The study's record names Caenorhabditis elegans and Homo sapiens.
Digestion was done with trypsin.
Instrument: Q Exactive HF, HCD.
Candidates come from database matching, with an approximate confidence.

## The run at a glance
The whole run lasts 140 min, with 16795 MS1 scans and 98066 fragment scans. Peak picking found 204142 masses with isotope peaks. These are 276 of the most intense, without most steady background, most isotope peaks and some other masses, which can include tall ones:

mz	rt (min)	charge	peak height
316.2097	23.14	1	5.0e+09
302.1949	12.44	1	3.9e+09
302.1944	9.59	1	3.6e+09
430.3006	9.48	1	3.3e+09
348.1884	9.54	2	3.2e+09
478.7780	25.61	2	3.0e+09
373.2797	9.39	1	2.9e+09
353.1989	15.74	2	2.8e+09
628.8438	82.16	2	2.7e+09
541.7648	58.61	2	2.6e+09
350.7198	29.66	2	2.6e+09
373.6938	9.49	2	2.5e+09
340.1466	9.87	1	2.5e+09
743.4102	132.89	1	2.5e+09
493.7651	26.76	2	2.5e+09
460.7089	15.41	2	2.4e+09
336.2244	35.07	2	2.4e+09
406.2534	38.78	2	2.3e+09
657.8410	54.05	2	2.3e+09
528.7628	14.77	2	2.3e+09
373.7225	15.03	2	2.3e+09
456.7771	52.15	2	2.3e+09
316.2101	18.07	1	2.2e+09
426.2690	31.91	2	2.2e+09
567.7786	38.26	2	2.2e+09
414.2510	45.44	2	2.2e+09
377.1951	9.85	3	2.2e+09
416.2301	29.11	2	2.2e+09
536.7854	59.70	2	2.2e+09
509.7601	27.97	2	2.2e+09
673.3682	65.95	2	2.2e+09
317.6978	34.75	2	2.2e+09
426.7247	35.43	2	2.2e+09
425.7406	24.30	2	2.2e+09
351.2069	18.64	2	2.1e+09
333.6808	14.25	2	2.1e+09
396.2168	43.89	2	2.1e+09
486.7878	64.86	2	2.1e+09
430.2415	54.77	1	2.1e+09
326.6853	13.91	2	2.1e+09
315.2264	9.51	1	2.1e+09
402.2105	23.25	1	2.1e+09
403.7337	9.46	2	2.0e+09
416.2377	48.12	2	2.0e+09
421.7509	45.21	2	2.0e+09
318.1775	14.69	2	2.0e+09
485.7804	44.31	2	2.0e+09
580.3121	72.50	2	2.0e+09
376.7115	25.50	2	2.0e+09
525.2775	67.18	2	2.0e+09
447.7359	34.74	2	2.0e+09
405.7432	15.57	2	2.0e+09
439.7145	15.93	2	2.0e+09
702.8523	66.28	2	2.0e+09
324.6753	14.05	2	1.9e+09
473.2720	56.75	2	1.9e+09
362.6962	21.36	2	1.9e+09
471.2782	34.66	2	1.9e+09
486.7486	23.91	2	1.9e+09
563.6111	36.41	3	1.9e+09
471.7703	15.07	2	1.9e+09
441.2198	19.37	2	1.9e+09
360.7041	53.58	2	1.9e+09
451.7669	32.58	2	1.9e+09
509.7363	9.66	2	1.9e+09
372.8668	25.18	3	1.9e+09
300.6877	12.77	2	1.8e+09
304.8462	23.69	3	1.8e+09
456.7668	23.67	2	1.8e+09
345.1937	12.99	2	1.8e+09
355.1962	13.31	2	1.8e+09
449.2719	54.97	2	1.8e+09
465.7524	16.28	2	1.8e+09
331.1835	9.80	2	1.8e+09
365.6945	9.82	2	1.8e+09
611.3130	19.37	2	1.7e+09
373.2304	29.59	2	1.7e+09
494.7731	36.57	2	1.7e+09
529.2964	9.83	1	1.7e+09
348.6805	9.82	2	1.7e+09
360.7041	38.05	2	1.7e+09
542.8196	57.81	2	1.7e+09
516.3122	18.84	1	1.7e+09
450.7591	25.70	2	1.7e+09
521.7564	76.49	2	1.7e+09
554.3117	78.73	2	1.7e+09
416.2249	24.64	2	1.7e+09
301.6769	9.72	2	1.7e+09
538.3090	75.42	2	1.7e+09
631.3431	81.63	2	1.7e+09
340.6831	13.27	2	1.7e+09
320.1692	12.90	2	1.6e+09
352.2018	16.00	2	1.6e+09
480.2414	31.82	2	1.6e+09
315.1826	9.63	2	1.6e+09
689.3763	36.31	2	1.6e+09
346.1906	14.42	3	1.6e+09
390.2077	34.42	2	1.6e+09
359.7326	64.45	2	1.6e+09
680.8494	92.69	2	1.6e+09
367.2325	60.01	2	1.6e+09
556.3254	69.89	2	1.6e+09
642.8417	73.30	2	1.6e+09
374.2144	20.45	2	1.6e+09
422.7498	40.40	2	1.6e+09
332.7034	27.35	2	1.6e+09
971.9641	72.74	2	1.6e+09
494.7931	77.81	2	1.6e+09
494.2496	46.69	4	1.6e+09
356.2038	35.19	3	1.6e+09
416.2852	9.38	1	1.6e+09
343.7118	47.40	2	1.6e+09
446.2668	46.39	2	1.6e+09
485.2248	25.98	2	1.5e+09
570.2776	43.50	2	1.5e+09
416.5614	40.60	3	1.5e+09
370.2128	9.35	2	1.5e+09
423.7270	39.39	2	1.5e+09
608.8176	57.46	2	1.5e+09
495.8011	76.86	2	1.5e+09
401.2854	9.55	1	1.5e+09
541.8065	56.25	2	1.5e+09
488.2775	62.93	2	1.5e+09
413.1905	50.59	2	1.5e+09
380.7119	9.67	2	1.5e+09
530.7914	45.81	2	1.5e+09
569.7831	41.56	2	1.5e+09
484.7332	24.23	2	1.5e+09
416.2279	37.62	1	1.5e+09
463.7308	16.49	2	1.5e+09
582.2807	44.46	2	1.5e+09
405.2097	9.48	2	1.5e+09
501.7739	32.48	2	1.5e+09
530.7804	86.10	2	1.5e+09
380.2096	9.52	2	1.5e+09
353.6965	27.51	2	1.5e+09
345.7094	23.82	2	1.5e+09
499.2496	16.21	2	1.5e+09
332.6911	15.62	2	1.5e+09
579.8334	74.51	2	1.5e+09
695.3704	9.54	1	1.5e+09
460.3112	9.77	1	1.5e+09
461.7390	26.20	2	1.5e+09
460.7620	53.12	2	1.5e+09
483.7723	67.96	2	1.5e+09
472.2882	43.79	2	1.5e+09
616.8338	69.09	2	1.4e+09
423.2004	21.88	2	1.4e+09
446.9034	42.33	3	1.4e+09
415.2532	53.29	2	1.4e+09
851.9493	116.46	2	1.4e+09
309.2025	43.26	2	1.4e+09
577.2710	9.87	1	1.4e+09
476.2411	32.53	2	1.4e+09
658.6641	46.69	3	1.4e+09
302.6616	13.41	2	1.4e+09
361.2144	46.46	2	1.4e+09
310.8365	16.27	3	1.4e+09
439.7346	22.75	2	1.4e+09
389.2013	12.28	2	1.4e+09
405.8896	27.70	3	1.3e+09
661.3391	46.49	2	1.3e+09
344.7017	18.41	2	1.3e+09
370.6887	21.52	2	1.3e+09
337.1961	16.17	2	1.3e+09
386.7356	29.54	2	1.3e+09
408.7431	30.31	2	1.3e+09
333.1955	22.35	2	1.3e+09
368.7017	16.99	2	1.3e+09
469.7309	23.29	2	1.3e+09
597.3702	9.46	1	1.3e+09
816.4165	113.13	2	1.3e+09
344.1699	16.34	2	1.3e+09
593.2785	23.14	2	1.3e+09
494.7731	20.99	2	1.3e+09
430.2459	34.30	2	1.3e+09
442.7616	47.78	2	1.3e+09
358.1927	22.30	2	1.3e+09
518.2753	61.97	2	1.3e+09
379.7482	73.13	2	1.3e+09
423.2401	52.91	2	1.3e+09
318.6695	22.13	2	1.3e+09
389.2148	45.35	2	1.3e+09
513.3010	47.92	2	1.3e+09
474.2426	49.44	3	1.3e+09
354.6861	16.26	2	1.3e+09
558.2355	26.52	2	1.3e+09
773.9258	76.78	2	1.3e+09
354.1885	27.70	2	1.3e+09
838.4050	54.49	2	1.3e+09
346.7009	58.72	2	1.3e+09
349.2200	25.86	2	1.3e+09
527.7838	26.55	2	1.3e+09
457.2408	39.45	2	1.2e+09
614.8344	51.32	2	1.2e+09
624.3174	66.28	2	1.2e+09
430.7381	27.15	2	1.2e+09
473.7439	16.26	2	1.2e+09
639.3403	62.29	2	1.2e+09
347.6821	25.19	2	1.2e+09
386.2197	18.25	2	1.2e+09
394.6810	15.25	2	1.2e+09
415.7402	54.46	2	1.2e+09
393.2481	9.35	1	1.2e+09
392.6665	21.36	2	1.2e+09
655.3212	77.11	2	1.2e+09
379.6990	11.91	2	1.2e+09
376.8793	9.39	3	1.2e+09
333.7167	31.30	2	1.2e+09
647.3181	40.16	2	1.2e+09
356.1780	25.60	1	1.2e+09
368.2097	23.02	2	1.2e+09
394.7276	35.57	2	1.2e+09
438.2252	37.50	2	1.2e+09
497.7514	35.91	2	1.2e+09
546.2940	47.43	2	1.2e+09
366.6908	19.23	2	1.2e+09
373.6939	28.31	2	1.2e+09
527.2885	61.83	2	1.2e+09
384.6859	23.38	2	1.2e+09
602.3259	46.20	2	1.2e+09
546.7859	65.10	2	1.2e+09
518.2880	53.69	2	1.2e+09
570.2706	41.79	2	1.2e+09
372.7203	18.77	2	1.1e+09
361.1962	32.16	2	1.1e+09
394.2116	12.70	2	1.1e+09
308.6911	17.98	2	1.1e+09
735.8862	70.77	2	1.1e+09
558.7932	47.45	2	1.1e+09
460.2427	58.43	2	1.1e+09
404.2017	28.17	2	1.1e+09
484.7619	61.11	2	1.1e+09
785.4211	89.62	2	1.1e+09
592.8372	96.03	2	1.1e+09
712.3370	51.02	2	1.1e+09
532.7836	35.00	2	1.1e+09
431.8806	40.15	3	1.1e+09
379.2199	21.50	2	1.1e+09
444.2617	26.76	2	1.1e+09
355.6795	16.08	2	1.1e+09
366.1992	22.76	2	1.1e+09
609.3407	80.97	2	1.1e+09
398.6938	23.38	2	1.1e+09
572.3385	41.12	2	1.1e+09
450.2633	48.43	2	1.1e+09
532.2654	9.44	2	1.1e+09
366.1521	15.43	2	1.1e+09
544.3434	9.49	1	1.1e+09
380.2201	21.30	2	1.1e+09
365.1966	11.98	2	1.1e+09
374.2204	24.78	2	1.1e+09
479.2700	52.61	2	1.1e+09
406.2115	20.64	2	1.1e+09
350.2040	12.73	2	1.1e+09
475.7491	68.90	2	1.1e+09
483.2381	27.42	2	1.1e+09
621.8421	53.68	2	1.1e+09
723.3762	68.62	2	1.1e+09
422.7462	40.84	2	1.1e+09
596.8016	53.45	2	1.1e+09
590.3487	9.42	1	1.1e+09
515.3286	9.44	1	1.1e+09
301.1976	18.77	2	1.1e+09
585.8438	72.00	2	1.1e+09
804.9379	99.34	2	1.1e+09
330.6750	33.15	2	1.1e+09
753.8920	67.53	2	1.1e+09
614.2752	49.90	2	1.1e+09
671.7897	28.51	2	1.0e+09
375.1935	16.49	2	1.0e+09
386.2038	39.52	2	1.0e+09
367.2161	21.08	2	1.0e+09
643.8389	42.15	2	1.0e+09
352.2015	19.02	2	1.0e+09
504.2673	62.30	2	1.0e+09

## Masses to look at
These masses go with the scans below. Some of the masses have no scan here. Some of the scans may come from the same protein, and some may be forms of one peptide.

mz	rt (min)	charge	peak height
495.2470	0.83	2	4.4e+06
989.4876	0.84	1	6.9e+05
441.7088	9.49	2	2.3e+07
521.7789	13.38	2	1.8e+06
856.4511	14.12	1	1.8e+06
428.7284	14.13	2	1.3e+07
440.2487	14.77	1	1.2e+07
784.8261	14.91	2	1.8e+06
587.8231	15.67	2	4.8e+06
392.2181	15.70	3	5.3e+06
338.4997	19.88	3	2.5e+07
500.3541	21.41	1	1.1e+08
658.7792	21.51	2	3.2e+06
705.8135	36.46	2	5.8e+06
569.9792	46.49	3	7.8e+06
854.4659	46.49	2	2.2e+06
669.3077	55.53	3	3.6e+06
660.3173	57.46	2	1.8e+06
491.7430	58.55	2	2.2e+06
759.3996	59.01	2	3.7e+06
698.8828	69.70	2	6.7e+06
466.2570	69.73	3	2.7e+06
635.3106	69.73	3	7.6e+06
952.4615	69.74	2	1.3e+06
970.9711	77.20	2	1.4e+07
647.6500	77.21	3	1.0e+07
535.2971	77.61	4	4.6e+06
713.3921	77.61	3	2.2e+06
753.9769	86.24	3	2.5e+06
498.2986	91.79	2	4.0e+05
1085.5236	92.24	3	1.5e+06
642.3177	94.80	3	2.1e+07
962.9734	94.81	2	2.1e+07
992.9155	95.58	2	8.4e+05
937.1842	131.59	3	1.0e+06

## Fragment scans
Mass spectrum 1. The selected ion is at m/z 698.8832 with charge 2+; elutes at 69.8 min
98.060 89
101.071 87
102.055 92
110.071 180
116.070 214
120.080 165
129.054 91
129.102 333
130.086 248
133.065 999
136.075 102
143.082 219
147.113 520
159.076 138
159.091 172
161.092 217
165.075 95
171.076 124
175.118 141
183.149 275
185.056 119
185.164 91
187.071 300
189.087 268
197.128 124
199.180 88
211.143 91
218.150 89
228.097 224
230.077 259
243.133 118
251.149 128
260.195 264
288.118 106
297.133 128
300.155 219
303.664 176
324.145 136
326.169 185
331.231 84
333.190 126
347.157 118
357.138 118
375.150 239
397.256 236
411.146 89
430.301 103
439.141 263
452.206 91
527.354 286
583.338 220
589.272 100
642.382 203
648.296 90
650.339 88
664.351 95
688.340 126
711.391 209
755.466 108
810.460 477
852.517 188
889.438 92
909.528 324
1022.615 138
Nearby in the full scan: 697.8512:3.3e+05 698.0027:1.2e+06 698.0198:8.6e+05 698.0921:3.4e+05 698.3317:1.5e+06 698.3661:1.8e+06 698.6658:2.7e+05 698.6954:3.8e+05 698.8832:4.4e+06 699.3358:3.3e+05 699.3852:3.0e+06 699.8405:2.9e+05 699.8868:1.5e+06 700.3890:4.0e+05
Possible identities:
#1 STGELVVQWHLK - 99%
From: Large ribosomal subunit protein uL30m (MRPL30, Q8TCC3, Homo sapiens)
Ions assigned:
m/z 101.071: immonium Q
m/z 102.055: immonium E
m/z 110.071: immonium H
m/z 129.102: y1-H2O
m/z 130.086: y1-NH3
m/z 147.113: y1
m/z 159.091: immonium W
m/z 161.092: a2
m/z 171.076: b2-H2O
m/z 189.087: b2
m/z 228.097: b3-H2O
m/z 260.195: y2
m/z 288.118: TGE internal
m/z 300.155: GEL internal
m/z 347.157: a4
m/z 357.138: b4-H2O
m/z 375.150: b4
m/z 397.256: y3
m/z 452.206: QWH internal
m/z 583.338: y4
m/z 711.391: y5
m/z 810.460: y6
m/z 909.528: y7
m/z 1022.615: y8

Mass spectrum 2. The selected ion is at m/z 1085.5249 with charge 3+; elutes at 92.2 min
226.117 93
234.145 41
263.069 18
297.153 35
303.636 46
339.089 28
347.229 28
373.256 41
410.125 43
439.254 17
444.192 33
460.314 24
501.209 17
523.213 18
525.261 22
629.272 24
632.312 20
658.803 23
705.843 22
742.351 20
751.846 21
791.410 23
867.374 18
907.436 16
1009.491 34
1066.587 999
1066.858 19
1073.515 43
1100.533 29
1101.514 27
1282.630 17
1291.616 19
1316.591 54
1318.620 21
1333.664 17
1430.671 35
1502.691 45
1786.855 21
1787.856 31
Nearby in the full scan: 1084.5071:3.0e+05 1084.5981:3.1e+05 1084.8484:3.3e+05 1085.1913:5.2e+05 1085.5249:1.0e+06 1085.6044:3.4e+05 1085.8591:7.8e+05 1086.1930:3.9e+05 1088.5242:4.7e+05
Possible identities:
#1 DLPQAM(+15.99)GQLQQQLNGLSVSEGHDSEDILSK with an M+1 precursor - 85%
From: Polyadenylate-binding protein-interacting protein 2B (PAIP2B, Q9ULR5, Homo sapiens)
Ions assigned:
m/z 234.145: y2
m/z 347.229: y3
m/z 460.314: y4
m/z 525.261: b5
m/z 658.803: y12 2+
m/z 751.846: y14 2+
m/z 791.410: y7
m/z 1100.533: y10
m/z 1282.630: y24-H2O 2+
m/z 1291.616: y24 2+
m/z 1316.591: y12
m/z 1502.691: y14
m/z 1786.855: y17
m/z 1787.856: y17 isotope

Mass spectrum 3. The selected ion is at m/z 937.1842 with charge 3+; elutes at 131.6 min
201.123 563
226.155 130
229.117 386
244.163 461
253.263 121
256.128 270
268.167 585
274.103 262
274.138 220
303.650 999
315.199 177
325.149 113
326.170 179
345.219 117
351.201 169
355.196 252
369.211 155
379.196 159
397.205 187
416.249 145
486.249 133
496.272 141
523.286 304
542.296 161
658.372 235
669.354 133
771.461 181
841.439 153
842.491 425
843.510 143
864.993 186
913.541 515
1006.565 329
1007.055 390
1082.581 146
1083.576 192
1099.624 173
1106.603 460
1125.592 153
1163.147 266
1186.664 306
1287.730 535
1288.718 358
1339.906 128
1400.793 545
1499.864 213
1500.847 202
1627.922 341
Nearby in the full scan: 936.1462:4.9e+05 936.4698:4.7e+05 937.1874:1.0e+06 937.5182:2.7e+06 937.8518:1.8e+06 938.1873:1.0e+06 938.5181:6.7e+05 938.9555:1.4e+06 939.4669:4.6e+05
Possible identities:
#1 VEPAVSSVVNSIQVLTSK(+58.01)AAILETAPK - 75%
From: Ribosome-binding protein 1 (RRBP1, Q9P2E9, Homo sapiens), if the peptide is right
Ions assigned:
m/z 201.123: a2
m/z 226.155: y2-H2O
m/z 229.117: b2
m/z 244.163: y2
m/z 256.128: SK(+58.01)-H2O internal
m/z 268.167: PAV internal
m/z 274.138: SK(+58.01) internal
m/z 315.199: y3
m/z 326.170: b3
m/z 355.196: PAVS internal
m/z 369.211: a4
m/z 379.196: b4-H2O
m/z 397.205: b4
m/z 416.249: y4
m/z 496.272: b5
m/z 658.372: y6
m/z 771.461: y7
m/z 842.491: y8
m/z 913.541: y9
m/z 1099.624: y10
m/z 1186.664: y11
m/z 1287.730: y12
m/z 1400.793: y13
m/z 1499.864: y14
m/z 1627.922: y15

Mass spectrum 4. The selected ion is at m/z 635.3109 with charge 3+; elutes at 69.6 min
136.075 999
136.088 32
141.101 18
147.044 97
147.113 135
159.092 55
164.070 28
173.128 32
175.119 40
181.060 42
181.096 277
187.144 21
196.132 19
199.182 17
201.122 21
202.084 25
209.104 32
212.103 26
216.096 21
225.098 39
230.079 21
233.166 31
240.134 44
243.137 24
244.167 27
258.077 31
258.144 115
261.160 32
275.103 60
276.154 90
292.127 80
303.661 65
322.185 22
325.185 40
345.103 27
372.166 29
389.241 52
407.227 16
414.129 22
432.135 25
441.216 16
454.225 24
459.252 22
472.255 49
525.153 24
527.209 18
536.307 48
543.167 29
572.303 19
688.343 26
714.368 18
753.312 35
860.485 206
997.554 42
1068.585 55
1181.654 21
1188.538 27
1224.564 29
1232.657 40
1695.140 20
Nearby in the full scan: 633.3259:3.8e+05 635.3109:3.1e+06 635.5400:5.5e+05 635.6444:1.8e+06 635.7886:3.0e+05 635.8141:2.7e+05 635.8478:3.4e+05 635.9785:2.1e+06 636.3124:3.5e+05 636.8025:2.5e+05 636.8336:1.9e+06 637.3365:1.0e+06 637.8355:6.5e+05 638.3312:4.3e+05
Possible identities:
#1 YQDDNSLAHPNLFIEK - 99%
From: Serine/Arginine-related protein 53 (RSRC1, Q96IZ7, Homo sapiens)
Ions assigned:
m/z 136.075: immonium Y
m/z 147.113: y1
m/z 173.128: SL-CO internal
m/z 201.122: SL internal
m/z 202.084: NS internal
m/z 209.104: AH internal
m/z 212.103: PN internal
m/z 233.166: LF-CO internal
m/z 258.144: y2-H2O
m/z 261.160: LF internal
m/z 275.103: b2-NH3
m/z 276.154: y2
m/z 292.127: b2
m/z 322.185: LAH internal
m/z 325.185: PNL internal
m/z 345.103: DDN internal
m/z 389.241: y3
m/z 432.135: DDNS internal
m/z 472.255: PNLF internal
m/z 536.307: y4
m/z 860.485: y7
m/z 997.554: y8
m/z 1068.585: y9
m/z 1181.654: y10

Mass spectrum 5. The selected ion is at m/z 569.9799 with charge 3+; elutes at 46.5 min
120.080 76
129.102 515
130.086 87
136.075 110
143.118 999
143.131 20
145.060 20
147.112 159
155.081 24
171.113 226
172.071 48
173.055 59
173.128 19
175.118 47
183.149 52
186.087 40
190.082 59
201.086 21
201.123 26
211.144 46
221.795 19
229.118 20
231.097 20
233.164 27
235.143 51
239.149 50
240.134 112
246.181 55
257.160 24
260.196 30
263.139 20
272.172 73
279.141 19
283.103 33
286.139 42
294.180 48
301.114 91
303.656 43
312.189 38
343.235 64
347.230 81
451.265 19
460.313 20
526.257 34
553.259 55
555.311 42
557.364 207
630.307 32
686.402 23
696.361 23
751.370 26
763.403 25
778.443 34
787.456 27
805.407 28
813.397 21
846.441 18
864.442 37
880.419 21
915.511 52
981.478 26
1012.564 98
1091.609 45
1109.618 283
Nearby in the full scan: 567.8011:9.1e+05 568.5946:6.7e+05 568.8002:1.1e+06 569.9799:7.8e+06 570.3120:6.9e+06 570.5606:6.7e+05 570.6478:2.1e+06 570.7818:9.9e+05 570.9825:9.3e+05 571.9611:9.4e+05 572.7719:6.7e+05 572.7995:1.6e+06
Possible identities:
#1 GLN(+0.98)GQKPPGATEPITVK - 98%
From: ELAV-like protein 2 (ELAVL2, Q12926, Homo sapiens)
Ions assigned:
m/z 129.102: y1-H2O
m/z 130.086: y1-NH3
m/z 143.118: a2
m/z 145.060: N(+0.98)G-CO internal
m/z 147.112: y1
m/z 155.081: PG internal
m/z 171.113: b2
m/z 173.055: N(+0.98)G internal
m/z 173.128: TV-CO internal
m/z 183.149: PI-CO internal
m/z 186.087: GQ internal
m/z 201.123: TV internal
m/z 211.144: PI internal
m/z 229.118: LN(+0.98) internal
m/z 231.097: TE internal
m/z 246.181: y2
m/z 257.160: QK internal
m/z 286.139: b3
m/z 294.180: PIT-H2O internal
m/z 301.114: N(+0.98)GQ internal
m/z 312.189: PIT internal
m/z 347.230: y3
m/z 451.265: QKPP internal
m/z 460.313: y4
m/z 553.259: PPGATE internal
m/z 555.311: y11 2+
m/z 557.364: y5
m/z 686.402: y6
m/z 696.361: b7
m/z 787.456: y7
m/z 915.511: y9
m/z 1012.564: y10
m/z 1091.609: y11-H2O
m/z 1109.618: y11

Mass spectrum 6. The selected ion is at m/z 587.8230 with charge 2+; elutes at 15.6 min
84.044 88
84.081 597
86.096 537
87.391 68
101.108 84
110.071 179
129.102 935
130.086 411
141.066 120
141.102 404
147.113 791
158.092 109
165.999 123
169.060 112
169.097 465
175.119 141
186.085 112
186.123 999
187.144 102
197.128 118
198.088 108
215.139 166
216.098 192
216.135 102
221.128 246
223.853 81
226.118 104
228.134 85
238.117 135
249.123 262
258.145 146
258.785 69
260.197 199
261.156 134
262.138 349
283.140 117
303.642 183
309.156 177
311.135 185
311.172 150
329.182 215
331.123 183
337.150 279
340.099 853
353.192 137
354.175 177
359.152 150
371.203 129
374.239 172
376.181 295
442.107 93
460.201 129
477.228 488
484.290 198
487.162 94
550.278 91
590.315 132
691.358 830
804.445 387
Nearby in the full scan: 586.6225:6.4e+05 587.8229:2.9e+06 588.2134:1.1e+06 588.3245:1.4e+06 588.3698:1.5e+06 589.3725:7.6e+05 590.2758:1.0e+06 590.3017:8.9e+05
Possible identities:
#1 QNKITITNDK - 99%
From: Heat shock protein hsp-1 (hsp-1, P09446, Caenorhabditis elegans)
Ions assigned:
m/z 84.044: immonium Q-NH3
m/z 84.081: immonium K-NH3
m/z 86.096: immonium L/I
m/z 101.108: immonium K
m/z 129.102: y1-H2O
m/z 130.086: y1-NH3
m/z 147.113: y1
m/z 262.138: y2
m/z 311.172: ITN-H2O internal
m/z 329.182: ITN internal
m/z 331.123: TND internal
m/z 353.192: b3-H2O
m/z 354.175: b3-NH3
m/z 359.152: y3-NH3
m/z 371.203: b3
m/z 376.181: y3
m/z 460.201: y4-NH3
m/z 477.228: y4
m/z 484.290: b4
m/z 590.315: y5
m/z 691.358: y6
m/z 804.445: y7

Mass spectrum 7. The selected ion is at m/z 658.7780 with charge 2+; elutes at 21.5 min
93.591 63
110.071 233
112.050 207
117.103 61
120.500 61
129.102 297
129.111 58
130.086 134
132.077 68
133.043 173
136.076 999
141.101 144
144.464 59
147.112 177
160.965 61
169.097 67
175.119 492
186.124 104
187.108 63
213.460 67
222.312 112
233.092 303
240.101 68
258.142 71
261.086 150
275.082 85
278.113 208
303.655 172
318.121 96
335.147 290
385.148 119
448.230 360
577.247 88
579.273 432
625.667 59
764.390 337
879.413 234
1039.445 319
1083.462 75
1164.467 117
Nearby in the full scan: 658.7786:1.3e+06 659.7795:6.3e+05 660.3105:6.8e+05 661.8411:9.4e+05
Possible identities:
#1 YNC(+57.02)DK(+57.02)MIC(+57.02)R - 75%
From: Ubiquitin-ribosomal protein eL40 fusion protein (UBA52, P62987, Homo sapiens), if the peptide is right
Ions assigned:
m/z 133.043: immonium C(cam)
m/z 136.076: immonium Y
m/z 175.119: y1
m/z 261.086: b2-NH3
m/z 275.082: NC(+57.02) internal
m/z 278.113: b2
m/z 318.121: y2-NH3
m/z 335.147: y2
m/z 448.230: y3
m/z 577.247: y8 2+
m/z 579.273: y4
m/z 764.390: y5
m/z 879.413: y6
m/z 1039.445: y7

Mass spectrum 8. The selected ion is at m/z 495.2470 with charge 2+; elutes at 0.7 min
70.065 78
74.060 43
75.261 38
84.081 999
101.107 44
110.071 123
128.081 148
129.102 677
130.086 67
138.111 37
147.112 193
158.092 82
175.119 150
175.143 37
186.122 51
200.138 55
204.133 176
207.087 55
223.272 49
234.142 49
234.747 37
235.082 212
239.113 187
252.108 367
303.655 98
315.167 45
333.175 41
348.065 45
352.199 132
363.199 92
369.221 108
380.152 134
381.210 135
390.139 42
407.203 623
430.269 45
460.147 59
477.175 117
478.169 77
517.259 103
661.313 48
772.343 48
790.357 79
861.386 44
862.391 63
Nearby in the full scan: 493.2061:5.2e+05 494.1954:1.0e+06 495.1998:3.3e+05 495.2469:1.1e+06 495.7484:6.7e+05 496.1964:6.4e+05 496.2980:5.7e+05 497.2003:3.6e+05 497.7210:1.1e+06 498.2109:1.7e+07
Possible identities:
#1 KAEGSPSEGK - 99%
From: Ribosome-binding protein 1 (RRBP1, Q9P2E9, Homo sapiens)
Ions assigned:
m/z 70.065: immonium P
m/z 84.081: immonium K-NH3
m/z 101.107: a1
m/z 129.102: y1-H2O
m/z 130.086: y1-NH3
m/z 147.112: y1
m/z 186.122: y2-H2O
m/z 200.138: b2
m/z 204.133: y2
m/z 315.167: y3-H2O
m/z 333.175: y3
m/z 517.259: y5
m/z 661.313: y7
m/z 772.343: y8-H2O
m/z 790.357: y8
m/z 861.386: y9

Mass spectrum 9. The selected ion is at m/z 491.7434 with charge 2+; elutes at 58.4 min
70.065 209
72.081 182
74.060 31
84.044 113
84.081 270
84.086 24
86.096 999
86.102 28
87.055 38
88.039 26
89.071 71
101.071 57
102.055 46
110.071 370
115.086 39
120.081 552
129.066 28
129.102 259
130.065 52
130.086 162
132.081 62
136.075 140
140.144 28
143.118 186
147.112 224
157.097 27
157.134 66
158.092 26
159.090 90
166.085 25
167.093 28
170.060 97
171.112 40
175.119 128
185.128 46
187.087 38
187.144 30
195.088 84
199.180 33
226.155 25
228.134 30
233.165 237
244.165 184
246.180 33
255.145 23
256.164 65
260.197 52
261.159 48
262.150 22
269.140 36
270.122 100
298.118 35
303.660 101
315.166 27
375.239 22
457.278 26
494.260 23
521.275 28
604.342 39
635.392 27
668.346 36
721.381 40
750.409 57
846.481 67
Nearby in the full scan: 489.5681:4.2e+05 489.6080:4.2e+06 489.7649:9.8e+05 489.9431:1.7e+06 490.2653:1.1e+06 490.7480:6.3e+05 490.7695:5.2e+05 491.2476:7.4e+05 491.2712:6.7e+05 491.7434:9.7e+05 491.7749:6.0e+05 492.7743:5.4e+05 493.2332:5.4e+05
Possible identities:
#1 QWFM(+15.99)NLK - 95%
From: PAX3- and PAX7-binding protein 1 (PAXBP1, Q9Y5B6, Homo sapiens)
Ions assigned:
m/z 84.044: immonium Q-NH3
m/z 84.081: immonium K-NH3
m/z 86.096: immonium L/I
m/z 87.055: immonium N
m/z 101.071: a1
m/z 120.081: immonium F
m/z 129.102: y1-H2O
m/z 130.086: y1-NH3
m/z 147.112: y1
m/z 159.090: immonium W
m/z 260.197: y2
m/z 298.118: b2-NH3
m/z 457.278: y4-CH4SO
m/z 521.275: y4
m/z 604.342: y5-CH4SO
m/z 668.346: y5

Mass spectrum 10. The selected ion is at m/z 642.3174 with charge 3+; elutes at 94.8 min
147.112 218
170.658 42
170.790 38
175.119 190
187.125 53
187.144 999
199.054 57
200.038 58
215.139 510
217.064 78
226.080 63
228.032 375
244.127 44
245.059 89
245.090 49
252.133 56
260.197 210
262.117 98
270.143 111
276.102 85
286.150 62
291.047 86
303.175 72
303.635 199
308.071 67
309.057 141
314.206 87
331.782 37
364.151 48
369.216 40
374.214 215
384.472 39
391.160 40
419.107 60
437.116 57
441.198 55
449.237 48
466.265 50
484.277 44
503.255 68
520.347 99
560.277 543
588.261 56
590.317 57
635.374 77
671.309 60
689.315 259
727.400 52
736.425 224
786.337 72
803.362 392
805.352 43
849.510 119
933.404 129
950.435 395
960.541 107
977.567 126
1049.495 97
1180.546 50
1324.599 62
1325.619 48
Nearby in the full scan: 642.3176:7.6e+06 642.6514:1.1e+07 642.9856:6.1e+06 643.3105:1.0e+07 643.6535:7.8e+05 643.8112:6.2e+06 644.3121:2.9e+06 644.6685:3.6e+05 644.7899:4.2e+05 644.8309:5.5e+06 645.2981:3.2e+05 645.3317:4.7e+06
Possible identities:
#1 TLVSTVGSMVFNEGEAQR - 99%
From: Ribosome-binding protein 1 (RRBP1, Q9P2E9, Homo sapiens)
Ions assigned:
m/z 175.119: y1
m/z 187.144: a2
m/z 215.139: b2
m/z 244.127: VGS internal
m/z 252.133: y4 2+
m/z 262.117: FN internal
m/z 276.102: GSM internal
m/z 286.150: y2-NH3
m/z 303.175: y2
m/z 314.206: b3
m/z 374.214: y3
m/z 391.160: FNE internal
m/z 484.277: b5-H2O
m/z 503.255: y4
m/z 560.277: y5
m/z 671.309: y6-H2O
m/z 689.315: y6
m/z 727.400: b8-H2O
m/z 786.337: y7-NH3
m/z 803.362: y7
m/z 933.404: y8-NH3
m/z 950.435: y8
m/z 1049.495: y9
m/z 1180.546: y10
m/z 1324.599: y12

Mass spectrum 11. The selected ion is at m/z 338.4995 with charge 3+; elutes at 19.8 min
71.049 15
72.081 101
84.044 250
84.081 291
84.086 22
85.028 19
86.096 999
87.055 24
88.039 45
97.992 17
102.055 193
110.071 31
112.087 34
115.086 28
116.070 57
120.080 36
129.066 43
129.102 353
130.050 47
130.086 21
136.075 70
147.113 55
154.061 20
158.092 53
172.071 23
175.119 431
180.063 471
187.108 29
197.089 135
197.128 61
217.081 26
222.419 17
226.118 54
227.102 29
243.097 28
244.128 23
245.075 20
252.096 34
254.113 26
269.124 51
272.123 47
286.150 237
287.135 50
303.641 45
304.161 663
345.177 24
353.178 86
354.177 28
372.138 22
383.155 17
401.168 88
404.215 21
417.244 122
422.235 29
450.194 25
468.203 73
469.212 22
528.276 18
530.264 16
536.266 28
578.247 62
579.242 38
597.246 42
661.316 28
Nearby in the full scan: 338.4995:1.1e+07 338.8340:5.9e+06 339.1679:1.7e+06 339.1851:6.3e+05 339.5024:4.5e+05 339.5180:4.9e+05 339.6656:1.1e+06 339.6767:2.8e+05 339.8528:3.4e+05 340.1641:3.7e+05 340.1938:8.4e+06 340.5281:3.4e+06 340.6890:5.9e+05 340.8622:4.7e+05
Possible identities:
#1 (-17.03)-QLQDELER - 98%
From: BICD family-like cargo adapter 1 (BICDL1, Q6ZP65, Homo sapiens)
Ions assigned:
m/z 84.044: a1
m/z 86.096: immonium L/I
m/z 88.039: immonium D
m/z 102.055: immonium E
m/z 112.087: immonium R-NH3
m/z 158.092: y1-NH3
m/z 175.119: y1
m/z 197.128: a2
m/z 217.081: DE-CO internal
m/z 245.075: DE internal
m/z 286.150: y2-H2O
m/z 287.135: y2-NH3
m/z 304.161: y2
m/z 353.178: b3
m/z 417.244: y3
m/z 450.194: b4-H2O
m/z 468.203: b4
m/z 528.276: y4-H2O
m/z 579.242: b5-H2O
m/z 597.246: b5
m/z 661.316: y5

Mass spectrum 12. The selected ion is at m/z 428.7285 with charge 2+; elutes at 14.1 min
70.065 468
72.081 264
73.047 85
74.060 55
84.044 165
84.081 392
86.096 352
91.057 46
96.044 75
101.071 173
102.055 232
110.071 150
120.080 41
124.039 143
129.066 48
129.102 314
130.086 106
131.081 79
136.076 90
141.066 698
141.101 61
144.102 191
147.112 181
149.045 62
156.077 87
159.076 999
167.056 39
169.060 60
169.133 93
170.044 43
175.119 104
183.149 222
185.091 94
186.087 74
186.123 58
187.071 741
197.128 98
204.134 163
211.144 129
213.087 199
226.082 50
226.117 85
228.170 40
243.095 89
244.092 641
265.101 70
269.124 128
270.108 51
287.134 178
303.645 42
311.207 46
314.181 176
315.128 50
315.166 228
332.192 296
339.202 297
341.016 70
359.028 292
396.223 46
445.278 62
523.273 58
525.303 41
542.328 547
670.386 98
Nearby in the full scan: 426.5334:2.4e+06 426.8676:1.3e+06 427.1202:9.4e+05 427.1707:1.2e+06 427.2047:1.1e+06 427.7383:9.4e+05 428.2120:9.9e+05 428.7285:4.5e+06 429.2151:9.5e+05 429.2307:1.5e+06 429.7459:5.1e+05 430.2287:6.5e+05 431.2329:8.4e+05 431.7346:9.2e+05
Possible identities:
#1 GEGAPIQGK - 99%
From: Ribosome-binding protein 1 (RRBP1, Q9P2E9, Homo sapiens)
Ions assigned:
m/z 70.065: immonium P
m/z 84.044: immonium E-H2O
m/z 84.081: immonium K-NH3
m/z 86.096: immonium L/I
m/z 101.071: immonium Q
m/z 102.055: immonium E
m/z 129.066: GA internal
m/z 129.102: y1-H2O
m/z 130.086: y1-NH3
m/z 147.112: y1
m/z 159.076: a2
m/z 169.060: b2-H2O
m/z 183.149: PI-CO internal
m/z 186.087: QG internal
m/z 186.123: y2-H2O
m/z 187.071: b2
m/z 204.134: y2
m/z 211.144: PI internal
m/z 226.082: b3-H2O
m/z 226.117: GAP internal
m/z 244.092: b3
m/z 287.134: a4
m/z 314.181: y3-H2O
m/z 315.128: b4
m/z 315.166: y3-NH3
m/z 332.192: y3
m/z 339.202: PIQ internal
m/z 396.223: PIQG internal
m/z 445.278: y4
m/z 525.303: y5-NH3
m/z 542.328: y5
m/z 670.386: y7

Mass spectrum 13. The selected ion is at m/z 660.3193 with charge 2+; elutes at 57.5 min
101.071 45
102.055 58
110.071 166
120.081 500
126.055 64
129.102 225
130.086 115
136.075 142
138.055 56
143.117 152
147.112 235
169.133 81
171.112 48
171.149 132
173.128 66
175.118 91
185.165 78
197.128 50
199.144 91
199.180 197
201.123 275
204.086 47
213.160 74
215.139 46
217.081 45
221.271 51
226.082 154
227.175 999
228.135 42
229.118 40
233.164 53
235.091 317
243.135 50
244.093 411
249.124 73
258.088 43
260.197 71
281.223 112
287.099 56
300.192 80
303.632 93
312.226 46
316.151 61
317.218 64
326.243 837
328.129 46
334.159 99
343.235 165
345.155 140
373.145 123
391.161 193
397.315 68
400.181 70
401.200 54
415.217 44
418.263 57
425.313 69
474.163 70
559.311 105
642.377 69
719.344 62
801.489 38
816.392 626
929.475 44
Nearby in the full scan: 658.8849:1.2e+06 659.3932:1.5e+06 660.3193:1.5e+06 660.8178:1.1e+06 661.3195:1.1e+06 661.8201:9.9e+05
Possible identities:
#1 ENFIPC(+57.02)SEPVK - 99%
From: Holliday junction recognition protein (HJURP, Q8NCD3, Homo sapiens)
Ions assigned:
m/z 102.055: a1
m/z 120.081: immonium F
m/z 129.102: y1-H2O
m/z 130.086: y1-NH3
m/z 147.112: y1
m/z 226.082: b2-H2O
m/z 244.093: b2
m/z 343.235: y3
m/z 373.145: b3-H2O
m/z 391.161: b3
m/z 400.181: y7-NH3 2+
m/z 474.163: PC(+57.02)SE internal
m/z 559.311: y5
m/z 719.344: y6
m/z 816.392: y7
m/z 929.475: y8

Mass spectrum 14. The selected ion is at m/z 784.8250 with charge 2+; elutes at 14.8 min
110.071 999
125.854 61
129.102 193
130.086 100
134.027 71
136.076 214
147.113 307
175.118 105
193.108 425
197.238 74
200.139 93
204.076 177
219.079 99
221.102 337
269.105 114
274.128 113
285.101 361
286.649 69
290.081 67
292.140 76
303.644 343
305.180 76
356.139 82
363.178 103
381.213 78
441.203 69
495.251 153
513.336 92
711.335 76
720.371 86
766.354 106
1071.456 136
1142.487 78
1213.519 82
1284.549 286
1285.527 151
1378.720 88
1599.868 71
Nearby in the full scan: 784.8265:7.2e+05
Possible identities:
#1 HM(+15.99)AAASAEC(+57.02)Q(+0.98)NYAK - 80%
#2 HM(+15.99)AAASAEC(+57.02)QN(+0.98)YAK - 15%
The fragments leave the site open.
From: Ribosome-binding protein 1 (RRBP1, Q9P2E9, Homo sapiens)
Ions assigned, assuming the first:
m/z 110.071: immonium H
m/z 129.102: y1-H2O
m/z 130.086: y1-NH3
m/z 136.076: immonium Y
m/z 147.113: y1
m/z 200.139: y2-H2O
m/z 219.079: M(+15.99)A internal
m/z 221.102: b2-CH4SO
m/z 285.101: b2
m/z 290.081: EC(+57.02) internal
m/z 292.140: b3-CH4SO
m/z 356.139: b3
m/z 363.178: b4-CH4SO
m/z 381.213: y3
m/z 495.251: y4
m/z 1071.456: y9
m/z 1142.487: y10
m/z 1213.519: y11
m/z 1284.549: y12

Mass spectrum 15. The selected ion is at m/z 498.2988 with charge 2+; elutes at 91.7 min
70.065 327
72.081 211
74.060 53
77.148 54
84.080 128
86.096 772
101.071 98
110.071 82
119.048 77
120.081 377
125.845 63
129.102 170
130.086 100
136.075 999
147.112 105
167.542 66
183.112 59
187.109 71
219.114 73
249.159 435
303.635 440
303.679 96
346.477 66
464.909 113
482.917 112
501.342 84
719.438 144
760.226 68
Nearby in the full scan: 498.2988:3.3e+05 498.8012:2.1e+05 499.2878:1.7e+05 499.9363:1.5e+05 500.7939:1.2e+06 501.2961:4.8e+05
Possible identities: unidentified

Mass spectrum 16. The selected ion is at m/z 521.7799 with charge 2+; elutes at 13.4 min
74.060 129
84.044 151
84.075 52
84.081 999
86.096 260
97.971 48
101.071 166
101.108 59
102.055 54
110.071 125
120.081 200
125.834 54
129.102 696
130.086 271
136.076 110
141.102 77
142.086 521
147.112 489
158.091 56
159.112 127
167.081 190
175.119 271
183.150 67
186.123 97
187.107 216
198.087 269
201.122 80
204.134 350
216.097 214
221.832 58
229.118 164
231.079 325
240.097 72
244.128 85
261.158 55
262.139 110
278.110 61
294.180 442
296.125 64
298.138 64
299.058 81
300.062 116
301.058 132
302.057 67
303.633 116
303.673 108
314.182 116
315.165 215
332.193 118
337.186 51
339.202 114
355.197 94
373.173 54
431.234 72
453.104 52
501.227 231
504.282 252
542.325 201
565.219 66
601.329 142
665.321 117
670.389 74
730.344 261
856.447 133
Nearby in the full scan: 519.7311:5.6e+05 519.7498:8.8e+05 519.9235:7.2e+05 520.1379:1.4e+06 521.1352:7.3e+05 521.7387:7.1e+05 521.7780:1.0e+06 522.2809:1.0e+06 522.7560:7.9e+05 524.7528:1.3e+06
Against scan 12, this peptide measures about 186.10 Da heavier. Shared peaks include scan 12's y1, y2, y3, y5 and y7. Shifted by that mass: scan 12's b2 to 373.173 (b3 here), b4 to 501.227 (b5 here).
Possible identities:
#1 K(+58.01)GEGAPIQGK - 75%
From: Ribosome-binding protein 1 (RRBP1, Q9P2E9, Homo sapiens), if the peptide is right
Ions assigned:
m/z 84.044: immonium E-H2O
m/z 84.081: immonium K-NH3
m/z 86.096: immonium L/I
m/z 101.071: immonium Q
m/z 101.108: immonium K
m/z 102.055: immonium E
m/z 129.102: y1-H2O
m/z 130.086: y1-NH3
m/z 147.112: y1
m/z 159.112: a1
m/z 186.123: y2-H2O
m/z 187.107: y2-NH3
m/z 204.134: y2
m/z 244.128: b2
m/z 314.182: y3-H2O
m/z 315.165: y3-NH3
m/z 332.193: y3
m/z 339.202: PIQ internal
m/z 373.173: b3
m/z 501.227: b5
m/z 542.325: y5
m/z 670.389: y7
m/z 856.447: y9

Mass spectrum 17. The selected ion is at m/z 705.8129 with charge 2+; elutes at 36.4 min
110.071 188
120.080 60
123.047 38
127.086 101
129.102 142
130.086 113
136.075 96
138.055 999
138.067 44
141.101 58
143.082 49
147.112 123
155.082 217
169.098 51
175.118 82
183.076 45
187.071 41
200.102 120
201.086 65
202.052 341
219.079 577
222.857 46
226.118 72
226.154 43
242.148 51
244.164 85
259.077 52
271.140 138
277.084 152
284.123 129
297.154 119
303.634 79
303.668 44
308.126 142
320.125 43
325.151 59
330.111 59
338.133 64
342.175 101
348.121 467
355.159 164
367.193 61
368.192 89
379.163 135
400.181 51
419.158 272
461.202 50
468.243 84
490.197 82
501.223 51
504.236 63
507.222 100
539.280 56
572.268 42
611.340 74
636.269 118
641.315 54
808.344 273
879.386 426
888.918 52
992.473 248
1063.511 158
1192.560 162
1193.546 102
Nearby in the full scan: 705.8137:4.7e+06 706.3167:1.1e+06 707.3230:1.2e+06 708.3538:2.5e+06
Possible identities: unidentified

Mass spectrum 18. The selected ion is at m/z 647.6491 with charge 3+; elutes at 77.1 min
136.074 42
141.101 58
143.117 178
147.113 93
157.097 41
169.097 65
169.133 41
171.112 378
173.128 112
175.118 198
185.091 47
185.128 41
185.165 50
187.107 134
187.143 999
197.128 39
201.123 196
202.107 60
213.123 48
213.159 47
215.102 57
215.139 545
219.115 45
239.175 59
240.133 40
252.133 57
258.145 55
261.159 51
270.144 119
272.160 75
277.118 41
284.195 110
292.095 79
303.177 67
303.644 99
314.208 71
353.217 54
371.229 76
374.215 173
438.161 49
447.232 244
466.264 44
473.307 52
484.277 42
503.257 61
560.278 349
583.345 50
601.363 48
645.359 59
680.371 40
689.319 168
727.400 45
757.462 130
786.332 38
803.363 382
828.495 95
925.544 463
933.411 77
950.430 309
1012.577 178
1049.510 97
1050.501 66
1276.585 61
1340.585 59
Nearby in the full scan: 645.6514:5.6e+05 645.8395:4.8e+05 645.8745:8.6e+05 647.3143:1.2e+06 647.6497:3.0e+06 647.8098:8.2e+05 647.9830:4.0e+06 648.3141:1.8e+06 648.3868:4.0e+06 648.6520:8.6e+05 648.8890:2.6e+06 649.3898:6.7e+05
Compared with scan 10, the neutral mass is about 16.00 Da heavier. Recurring here: scan 10's y2, y3, y4, y4 2+, y5, y6, y7 and y8. Shifted by that mass: that scan's y12 to 1340.585.
Possible identities:
#1 TLVSTVGSM(+15.99)VFNEGEAQR - 99%
From: Ribosome-binding protein 1 (RRBP1, Q9P2E9, Homo sapiens)
Ions assigned:
m/z 157.097: VG internal
m/z 169.097: VS-H2O internal
m/z 173.128: TV-CO internal
m/z 175.118: y1
m/z 185.165: LV-CO internal
m/z 187.107: VS internal
m/z 187.143: a2
m/z 197.128: b2-H2O
m/z 201.123: TV internal
m/z 213.159: LV internal
m/z 215.139: b2
m/z 240.133: TVG-H2O internal
m/z 252.133: y4 2+
m/z 258.145: TVG internal
m/z 292.095: GSM(+15.99) internal
m/z 303.177: y2
m/z 314.208: b3
m/z 374.215: y3
m/z 484.277: b5-H2O
m/z 503.257: y4
m/z 560.278: y5
m/z 583.345: b6-H2O
m/z 689.319: y6
m/z 727.400: b8-H2O
m/z 786.332: y7-NH3
m/z 803.363: y7
m/z 933.411: y8-NH3
m/z 950.430: y8
m/z 1276.585: y12-CH4SO
m/z 1340.585: y12

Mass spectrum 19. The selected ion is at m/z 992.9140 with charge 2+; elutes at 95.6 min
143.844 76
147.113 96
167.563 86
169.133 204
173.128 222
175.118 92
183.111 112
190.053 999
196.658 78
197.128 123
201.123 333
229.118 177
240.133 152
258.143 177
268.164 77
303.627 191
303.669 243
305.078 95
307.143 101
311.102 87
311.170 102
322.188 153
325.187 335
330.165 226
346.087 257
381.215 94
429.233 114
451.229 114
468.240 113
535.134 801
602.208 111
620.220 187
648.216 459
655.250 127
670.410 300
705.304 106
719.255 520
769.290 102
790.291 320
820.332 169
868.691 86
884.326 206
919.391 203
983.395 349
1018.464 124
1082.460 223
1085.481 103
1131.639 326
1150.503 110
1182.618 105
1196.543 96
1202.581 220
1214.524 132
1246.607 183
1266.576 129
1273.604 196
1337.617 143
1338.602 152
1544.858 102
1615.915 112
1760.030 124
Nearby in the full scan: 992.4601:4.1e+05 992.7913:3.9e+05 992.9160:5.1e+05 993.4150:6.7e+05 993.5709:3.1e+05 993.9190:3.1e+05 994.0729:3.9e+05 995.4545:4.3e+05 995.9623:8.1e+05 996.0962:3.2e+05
Possible identities:
#1 (+42.01)-M(+15.99)DDDIAALVVDNGSGM(+15.99)C(+57.02)K - 99%
From: Actin, cytoplasmic 1 (ACTB, P60709, Homo sapiens)
Ions assigned:
m/z 147.113: y1
m/z 190.053: b1
m/z 305.078: b2
m/z 307.143: y2
m/z 346.087: DDD internal
m/z 535.134: b4
m/z 620.220: a5
m/z 648.216: b5
m/z 655.250: y6
m/z 719.255: b6
m/z 769.290: y7
m/z 790.291: b7
m/z 884.326: y8
m/z 919.391: y9-CH4SO
m/z 983.395: y9
m/z 1018.464: y10-CH4SO
m/z 1082.460: y10
m/z 1202.581: y12-CH4SO
m/z 1266.576: y12
m/z 1337.617: y13

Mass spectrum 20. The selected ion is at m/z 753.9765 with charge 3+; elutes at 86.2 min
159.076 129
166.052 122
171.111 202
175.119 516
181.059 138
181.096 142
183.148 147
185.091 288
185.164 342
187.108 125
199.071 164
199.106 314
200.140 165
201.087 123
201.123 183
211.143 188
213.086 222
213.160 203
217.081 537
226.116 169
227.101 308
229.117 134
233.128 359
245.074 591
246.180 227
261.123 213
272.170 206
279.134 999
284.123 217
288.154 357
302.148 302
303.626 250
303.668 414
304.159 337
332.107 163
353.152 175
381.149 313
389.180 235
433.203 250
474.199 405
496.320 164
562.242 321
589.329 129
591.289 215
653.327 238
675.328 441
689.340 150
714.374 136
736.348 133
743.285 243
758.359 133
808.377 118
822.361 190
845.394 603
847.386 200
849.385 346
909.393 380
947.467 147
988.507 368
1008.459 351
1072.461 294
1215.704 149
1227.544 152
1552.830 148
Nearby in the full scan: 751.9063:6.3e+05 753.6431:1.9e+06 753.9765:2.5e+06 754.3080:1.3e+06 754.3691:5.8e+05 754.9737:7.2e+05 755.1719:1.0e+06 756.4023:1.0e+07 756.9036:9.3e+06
Possible identities:
#1 DESPEGSAADDLYSM(+15.99)LEEER with an M+1 precursor - 99%
From: Large ribosomal subunit protein uL23m (MRPL23, Q16540, Homo sapiens)
Ions assigned:
m/z 175.119: y1
m/z 217.081: a2
m/z 245.074: b2
m/z 284.123: PEG internal
m/z 304.159: y2
m/z 332.107: b3
m/z 433.203: y3
m/z 562.242: y4
m/z 675.328: y5
m/z 758.359: y6-CH4SO
m/z 822.361: y6
m/z 845.394: y7-CH4SO
m/z 909.393: y7
m/z 1008.459: y8-CH4SO
m/z 1072.461: y8

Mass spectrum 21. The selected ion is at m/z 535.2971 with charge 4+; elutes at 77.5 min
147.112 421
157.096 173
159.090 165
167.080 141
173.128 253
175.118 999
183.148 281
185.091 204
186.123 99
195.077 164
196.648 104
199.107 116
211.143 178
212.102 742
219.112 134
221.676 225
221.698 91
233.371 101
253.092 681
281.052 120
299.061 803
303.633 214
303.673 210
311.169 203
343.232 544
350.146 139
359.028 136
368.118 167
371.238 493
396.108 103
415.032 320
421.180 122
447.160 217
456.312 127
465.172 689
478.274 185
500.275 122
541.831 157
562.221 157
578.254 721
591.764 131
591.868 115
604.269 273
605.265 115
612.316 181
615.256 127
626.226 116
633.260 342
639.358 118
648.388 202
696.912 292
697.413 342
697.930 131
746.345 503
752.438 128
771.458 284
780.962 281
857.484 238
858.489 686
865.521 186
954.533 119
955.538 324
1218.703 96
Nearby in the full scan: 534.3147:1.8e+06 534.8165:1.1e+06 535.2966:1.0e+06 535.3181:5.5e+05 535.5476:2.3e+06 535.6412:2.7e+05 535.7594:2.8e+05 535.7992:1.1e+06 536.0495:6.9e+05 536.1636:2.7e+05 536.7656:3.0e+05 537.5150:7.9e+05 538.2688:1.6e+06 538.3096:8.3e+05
Possible identities:
#1 IPDHDPAPNVTVLLREPVR - 90%
From: Ribosome-binding protein 1 (RRBP1, Q9P2E9, Homo sapiens)
Ions assigned:
m/z 175.118: y1
m/z 183.148: a2
m/z 186.123: y3 2+
m/z 211.143: b2
m/z 311.169: PNV internal
m/z 350.146: PDH internal
m/z 368.118: DHD internal
m/z 371.238: y3
m/z 421.180: HDPA internal
m/z 465.172: PDHD internal
m/z 500.275: y4
m/z 541.831: y9 2+
m/z 562.221: PDHDP internal
m/z 578.254: b5
m/z 633.260: PDHDPA internal
m/z 639.358: y5-NH3
m/z 648.388: y11 2+
m/z 696.912: y12 2+
m/z 697.413: y12 2+ isotope
m/z 746.345: b7
m/z 752.438: y6-NH3
m/z 780.962: y14 2+
m/z 865.521: y7-NH3

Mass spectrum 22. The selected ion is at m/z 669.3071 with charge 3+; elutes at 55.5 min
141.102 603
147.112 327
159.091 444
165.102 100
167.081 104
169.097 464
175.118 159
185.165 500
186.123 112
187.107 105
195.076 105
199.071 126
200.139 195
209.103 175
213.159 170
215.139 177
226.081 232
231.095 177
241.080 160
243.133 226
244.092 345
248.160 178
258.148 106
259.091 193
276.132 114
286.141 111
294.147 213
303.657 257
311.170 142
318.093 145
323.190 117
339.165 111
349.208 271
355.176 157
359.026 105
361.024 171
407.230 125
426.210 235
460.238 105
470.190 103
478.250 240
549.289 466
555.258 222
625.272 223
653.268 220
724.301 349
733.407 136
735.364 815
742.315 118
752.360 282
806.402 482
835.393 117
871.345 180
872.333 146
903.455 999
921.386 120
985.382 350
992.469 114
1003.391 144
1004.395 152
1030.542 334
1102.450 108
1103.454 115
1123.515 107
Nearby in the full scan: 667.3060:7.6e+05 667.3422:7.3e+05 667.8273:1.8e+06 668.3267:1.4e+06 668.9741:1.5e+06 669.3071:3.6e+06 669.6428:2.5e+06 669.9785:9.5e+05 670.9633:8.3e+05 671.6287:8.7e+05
Possible identities:
#1 EEFQHAM(+15.99)GGVPAWAETTK with an M+1 precursor - 99%
From: U3 small nucleolar RNA-associated protein 18 homolog (UTP18, Q9Y5J1, Homo sapiens)
Ions assigned:
m/z 141.102: PA-CO internal
m/z 147.112: y1
m/z 159.091: immonium W
m/z 169.097: PA internal
m/z 209.103: HA internal
m/z 231.095: a2
m/z 241.080: b2-H2O
m/z 248.160: y2
m/z 259.091: b2
m/z 276.132: FQ internal
m/z 311.170: GGVP internal
m/z 349.208: y3
m/z 355.176: PAW internal
m/z 426.210: PAWA internal
m/z 460.238: y4-H2O
m/z 478.250: y4
m/z 549.289: y5
m/z 555.258: PAWAE internal
m/z 653.268: b5-H2O
m/z 724.301: b6-H2O
m/z 735.364: y6
m/z 742.315: b6
m/z 806.402: y7
m/z 871.345: b7-H2O
m/z 903.455: y8
m/z 921.386: b17-NH3 2+
m/z 985.382: b9-H2O
m/z 1003.391: b9
m/z 1004.395: b9 isotope
m/z 1102.450: b10
m/z 1103.454: b10 isotope

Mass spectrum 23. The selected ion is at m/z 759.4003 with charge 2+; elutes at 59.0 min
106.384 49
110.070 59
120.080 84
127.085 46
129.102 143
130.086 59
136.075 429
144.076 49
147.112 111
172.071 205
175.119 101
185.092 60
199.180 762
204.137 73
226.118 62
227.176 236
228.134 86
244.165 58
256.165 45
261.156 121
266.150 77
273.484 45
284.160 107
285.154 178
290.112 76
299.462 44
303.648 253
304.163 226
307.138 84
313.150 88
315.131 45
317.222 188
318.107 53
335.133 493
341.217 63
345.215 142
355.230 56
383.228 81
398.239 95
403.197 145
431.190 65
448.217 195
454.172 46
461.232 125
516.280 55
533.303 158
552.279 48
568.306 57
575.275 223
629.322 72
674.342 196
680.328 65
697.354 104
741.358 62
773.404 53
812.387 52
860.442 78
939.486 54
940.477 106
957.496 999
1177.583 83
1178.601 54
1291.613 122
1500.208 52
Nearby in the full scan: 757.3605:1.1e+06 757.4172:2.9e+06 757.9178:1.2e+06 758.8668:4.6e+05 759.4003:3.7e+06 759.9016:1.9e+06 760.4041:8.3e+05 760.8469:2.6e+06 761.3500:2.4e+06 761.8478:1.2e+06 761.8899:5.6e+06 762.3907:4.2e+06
Possible identities:
#1 LINGYPSVVNAENK - 99%
From: PAX3- and PAX7-binding protein 1 (PAXBP1, Q9Y5B6, Homo sapiens)
Ions assigned:
m/z 129.102: y1-H2O
m/z 130.086: y1-NH3
m/z 136.075: immonium Y
m/z 144.076: NG-CO internal
m/z 147.112: y1
m/z 172.071: NG internal
m/z 185.092: PS internal
m/z 199.180: a2
m/z 227.176: b2
m/z 228.134: IN internal
m/z 261.156: y2
m/z 266.150: PSV-H2O internal
m/z 284.160: PSV internal
m/z 285.154: ING internal
m/z 315.131: NAE internal
m/z 335.133: NGY internal
m/z 341.217: b3
m/z 383.228: PSVV internal
m/z 398.239: b4
m/z 448.217: INGY internal
m/z 461.232: y4
m/z 552.279: y10-NH3 2+
m/z 568.306: PSVVNA internal
m/z 575.275: y5
m/z 674.342: y6
m/z 773.404: y7
m/z 860.442: y8
m/z 939.486: y9-H2O
m/z 940.477: y9-NH3
m/z 957.496: y9
m/z 1177.583: y11
m/z 1291.613: y12

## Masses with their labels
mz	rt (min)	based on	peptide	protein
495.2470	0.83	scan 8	KAEGSPSEGK	RRBP1
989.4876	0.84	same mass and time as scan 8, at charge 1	KAEGSPSEGK	RRBP1
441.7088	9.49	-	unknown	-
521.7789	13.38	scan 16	K(+58.01)GEGAPIQGK (uncertain)	RRBP1, if the peptide is right
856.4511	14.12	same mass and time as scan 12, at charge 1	GEGAPIQGK	RRBP1
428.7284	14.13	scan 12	GEGAPIQGK	RRBP1
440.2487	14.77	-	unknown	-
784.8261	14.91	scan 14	HM(+15.99)AAASAEC(+57.02)Q(+0.98)NYAK (site uncertain)	RRBP1
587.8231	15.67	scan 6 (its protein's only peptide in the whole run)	QNKITITNDK	hsp-1 (rests on one peptide)
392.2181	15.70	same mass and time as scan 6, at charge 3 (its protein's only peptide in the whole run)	QNKITITNDK	hsp-1 (rests on one peptide)
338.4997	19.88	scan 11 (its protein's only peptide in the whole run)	(-17.03)-QLQDELER	BICDL1 (rests on one peptide)
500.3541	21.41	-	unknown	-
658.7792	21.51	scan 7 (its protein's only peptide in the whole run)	YNC(+57.02)DK(+57.02)MIC(+57.02)R (uncertain)	UBA52, if the peptide is right (rests on one peptide)
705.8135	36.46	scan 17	unknown	-
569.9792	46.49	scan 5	GLN(+0.98)GQKPPGATEPITVK	ELAVL2
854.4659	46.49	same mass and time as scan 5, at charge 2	GLN(+0.98)GQKPPGATEPITVK	ELAVL2
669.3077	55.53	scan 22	EEFQHAM(+15.99)GGVPAWAETTK with an M+1 precursor	UTP18
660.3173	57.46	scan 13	ENFIPC(+57.02)SEPVK	HJURP
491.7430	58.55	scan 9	QWFM(+15.99)NLK	PAXBP1
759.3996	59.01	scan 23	LINGYPSVVNAENK	PAXBP1
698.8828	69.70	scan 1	STGELVVQWHLK	MRPL30
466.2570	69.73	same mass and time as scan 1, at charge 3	STGELVVQWHLK	MRPL30
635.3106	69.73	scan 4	YQDDNSLAHPNLFIEK	RSRC1
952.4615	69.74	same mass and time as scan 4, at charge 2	YQDDNSLAHPNLFIEK	RSRC1
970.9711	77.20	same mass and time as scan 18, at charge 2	TLVSTVGSM(+15.99)VFNEGEAQR	RRBP1
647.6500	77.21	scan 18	TLVSTVGSM(+15.99)VFNEGEAQR	RRBP1
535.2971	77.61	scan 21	IPDHDPAPNVTVLLREPVR	RRBP1
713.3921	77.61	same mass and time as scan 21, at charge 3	IPDHDPAPNVTVLLREPVR	RRBP1
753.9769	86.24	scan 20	DESPEGSAADDLYSM(+15.99)LEEER with an M+1 precursor	MRPL23
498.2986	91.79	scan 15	unknown	-
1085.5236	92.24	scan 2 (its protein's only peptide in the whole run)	DLPQAM(+15.99)GQLQQQLNGLSVSEGHDSEDILSK with an M+1 precursor	PAIP2B (rests on one peptide)
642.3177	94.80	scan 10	TLVSTVGSMVFNEGEAQR	RRBP1
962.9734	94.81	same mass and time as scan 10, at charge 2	TLVSTVGSMVFNEGEAQR	RRBP1
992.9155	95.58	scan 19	(+42.01)-M(+15.99)DDDIAALVVDNGSGM(+15.99)C(+57.02)K	ACTB
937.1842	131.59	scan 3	VEPAVSSVVNSIQVLTSK(+58.01)AAILETAPK (uncertain)	RRBP1, if the peptide is right

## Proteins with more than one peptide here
- Scans 8, 10, 12, 14, 18 and 21: 5 peptides of Ribosome-binding protein 1 (RRBP1, Q9P2E9, Homo sapiens). These scans cover residues 83-101, 540-548, 569-578, 652-669 and 1208-1221 of its 1410 residues. Scans 3 and 16 may belong here too.
- Scans 9 and 23: 2 peptides of PAX3- and PAX7-binding protein 1 (PAXBP1, Q9Y5B6, Homo sapiens). These scans cover residues 714-727 and 835-841 of its 917 residues.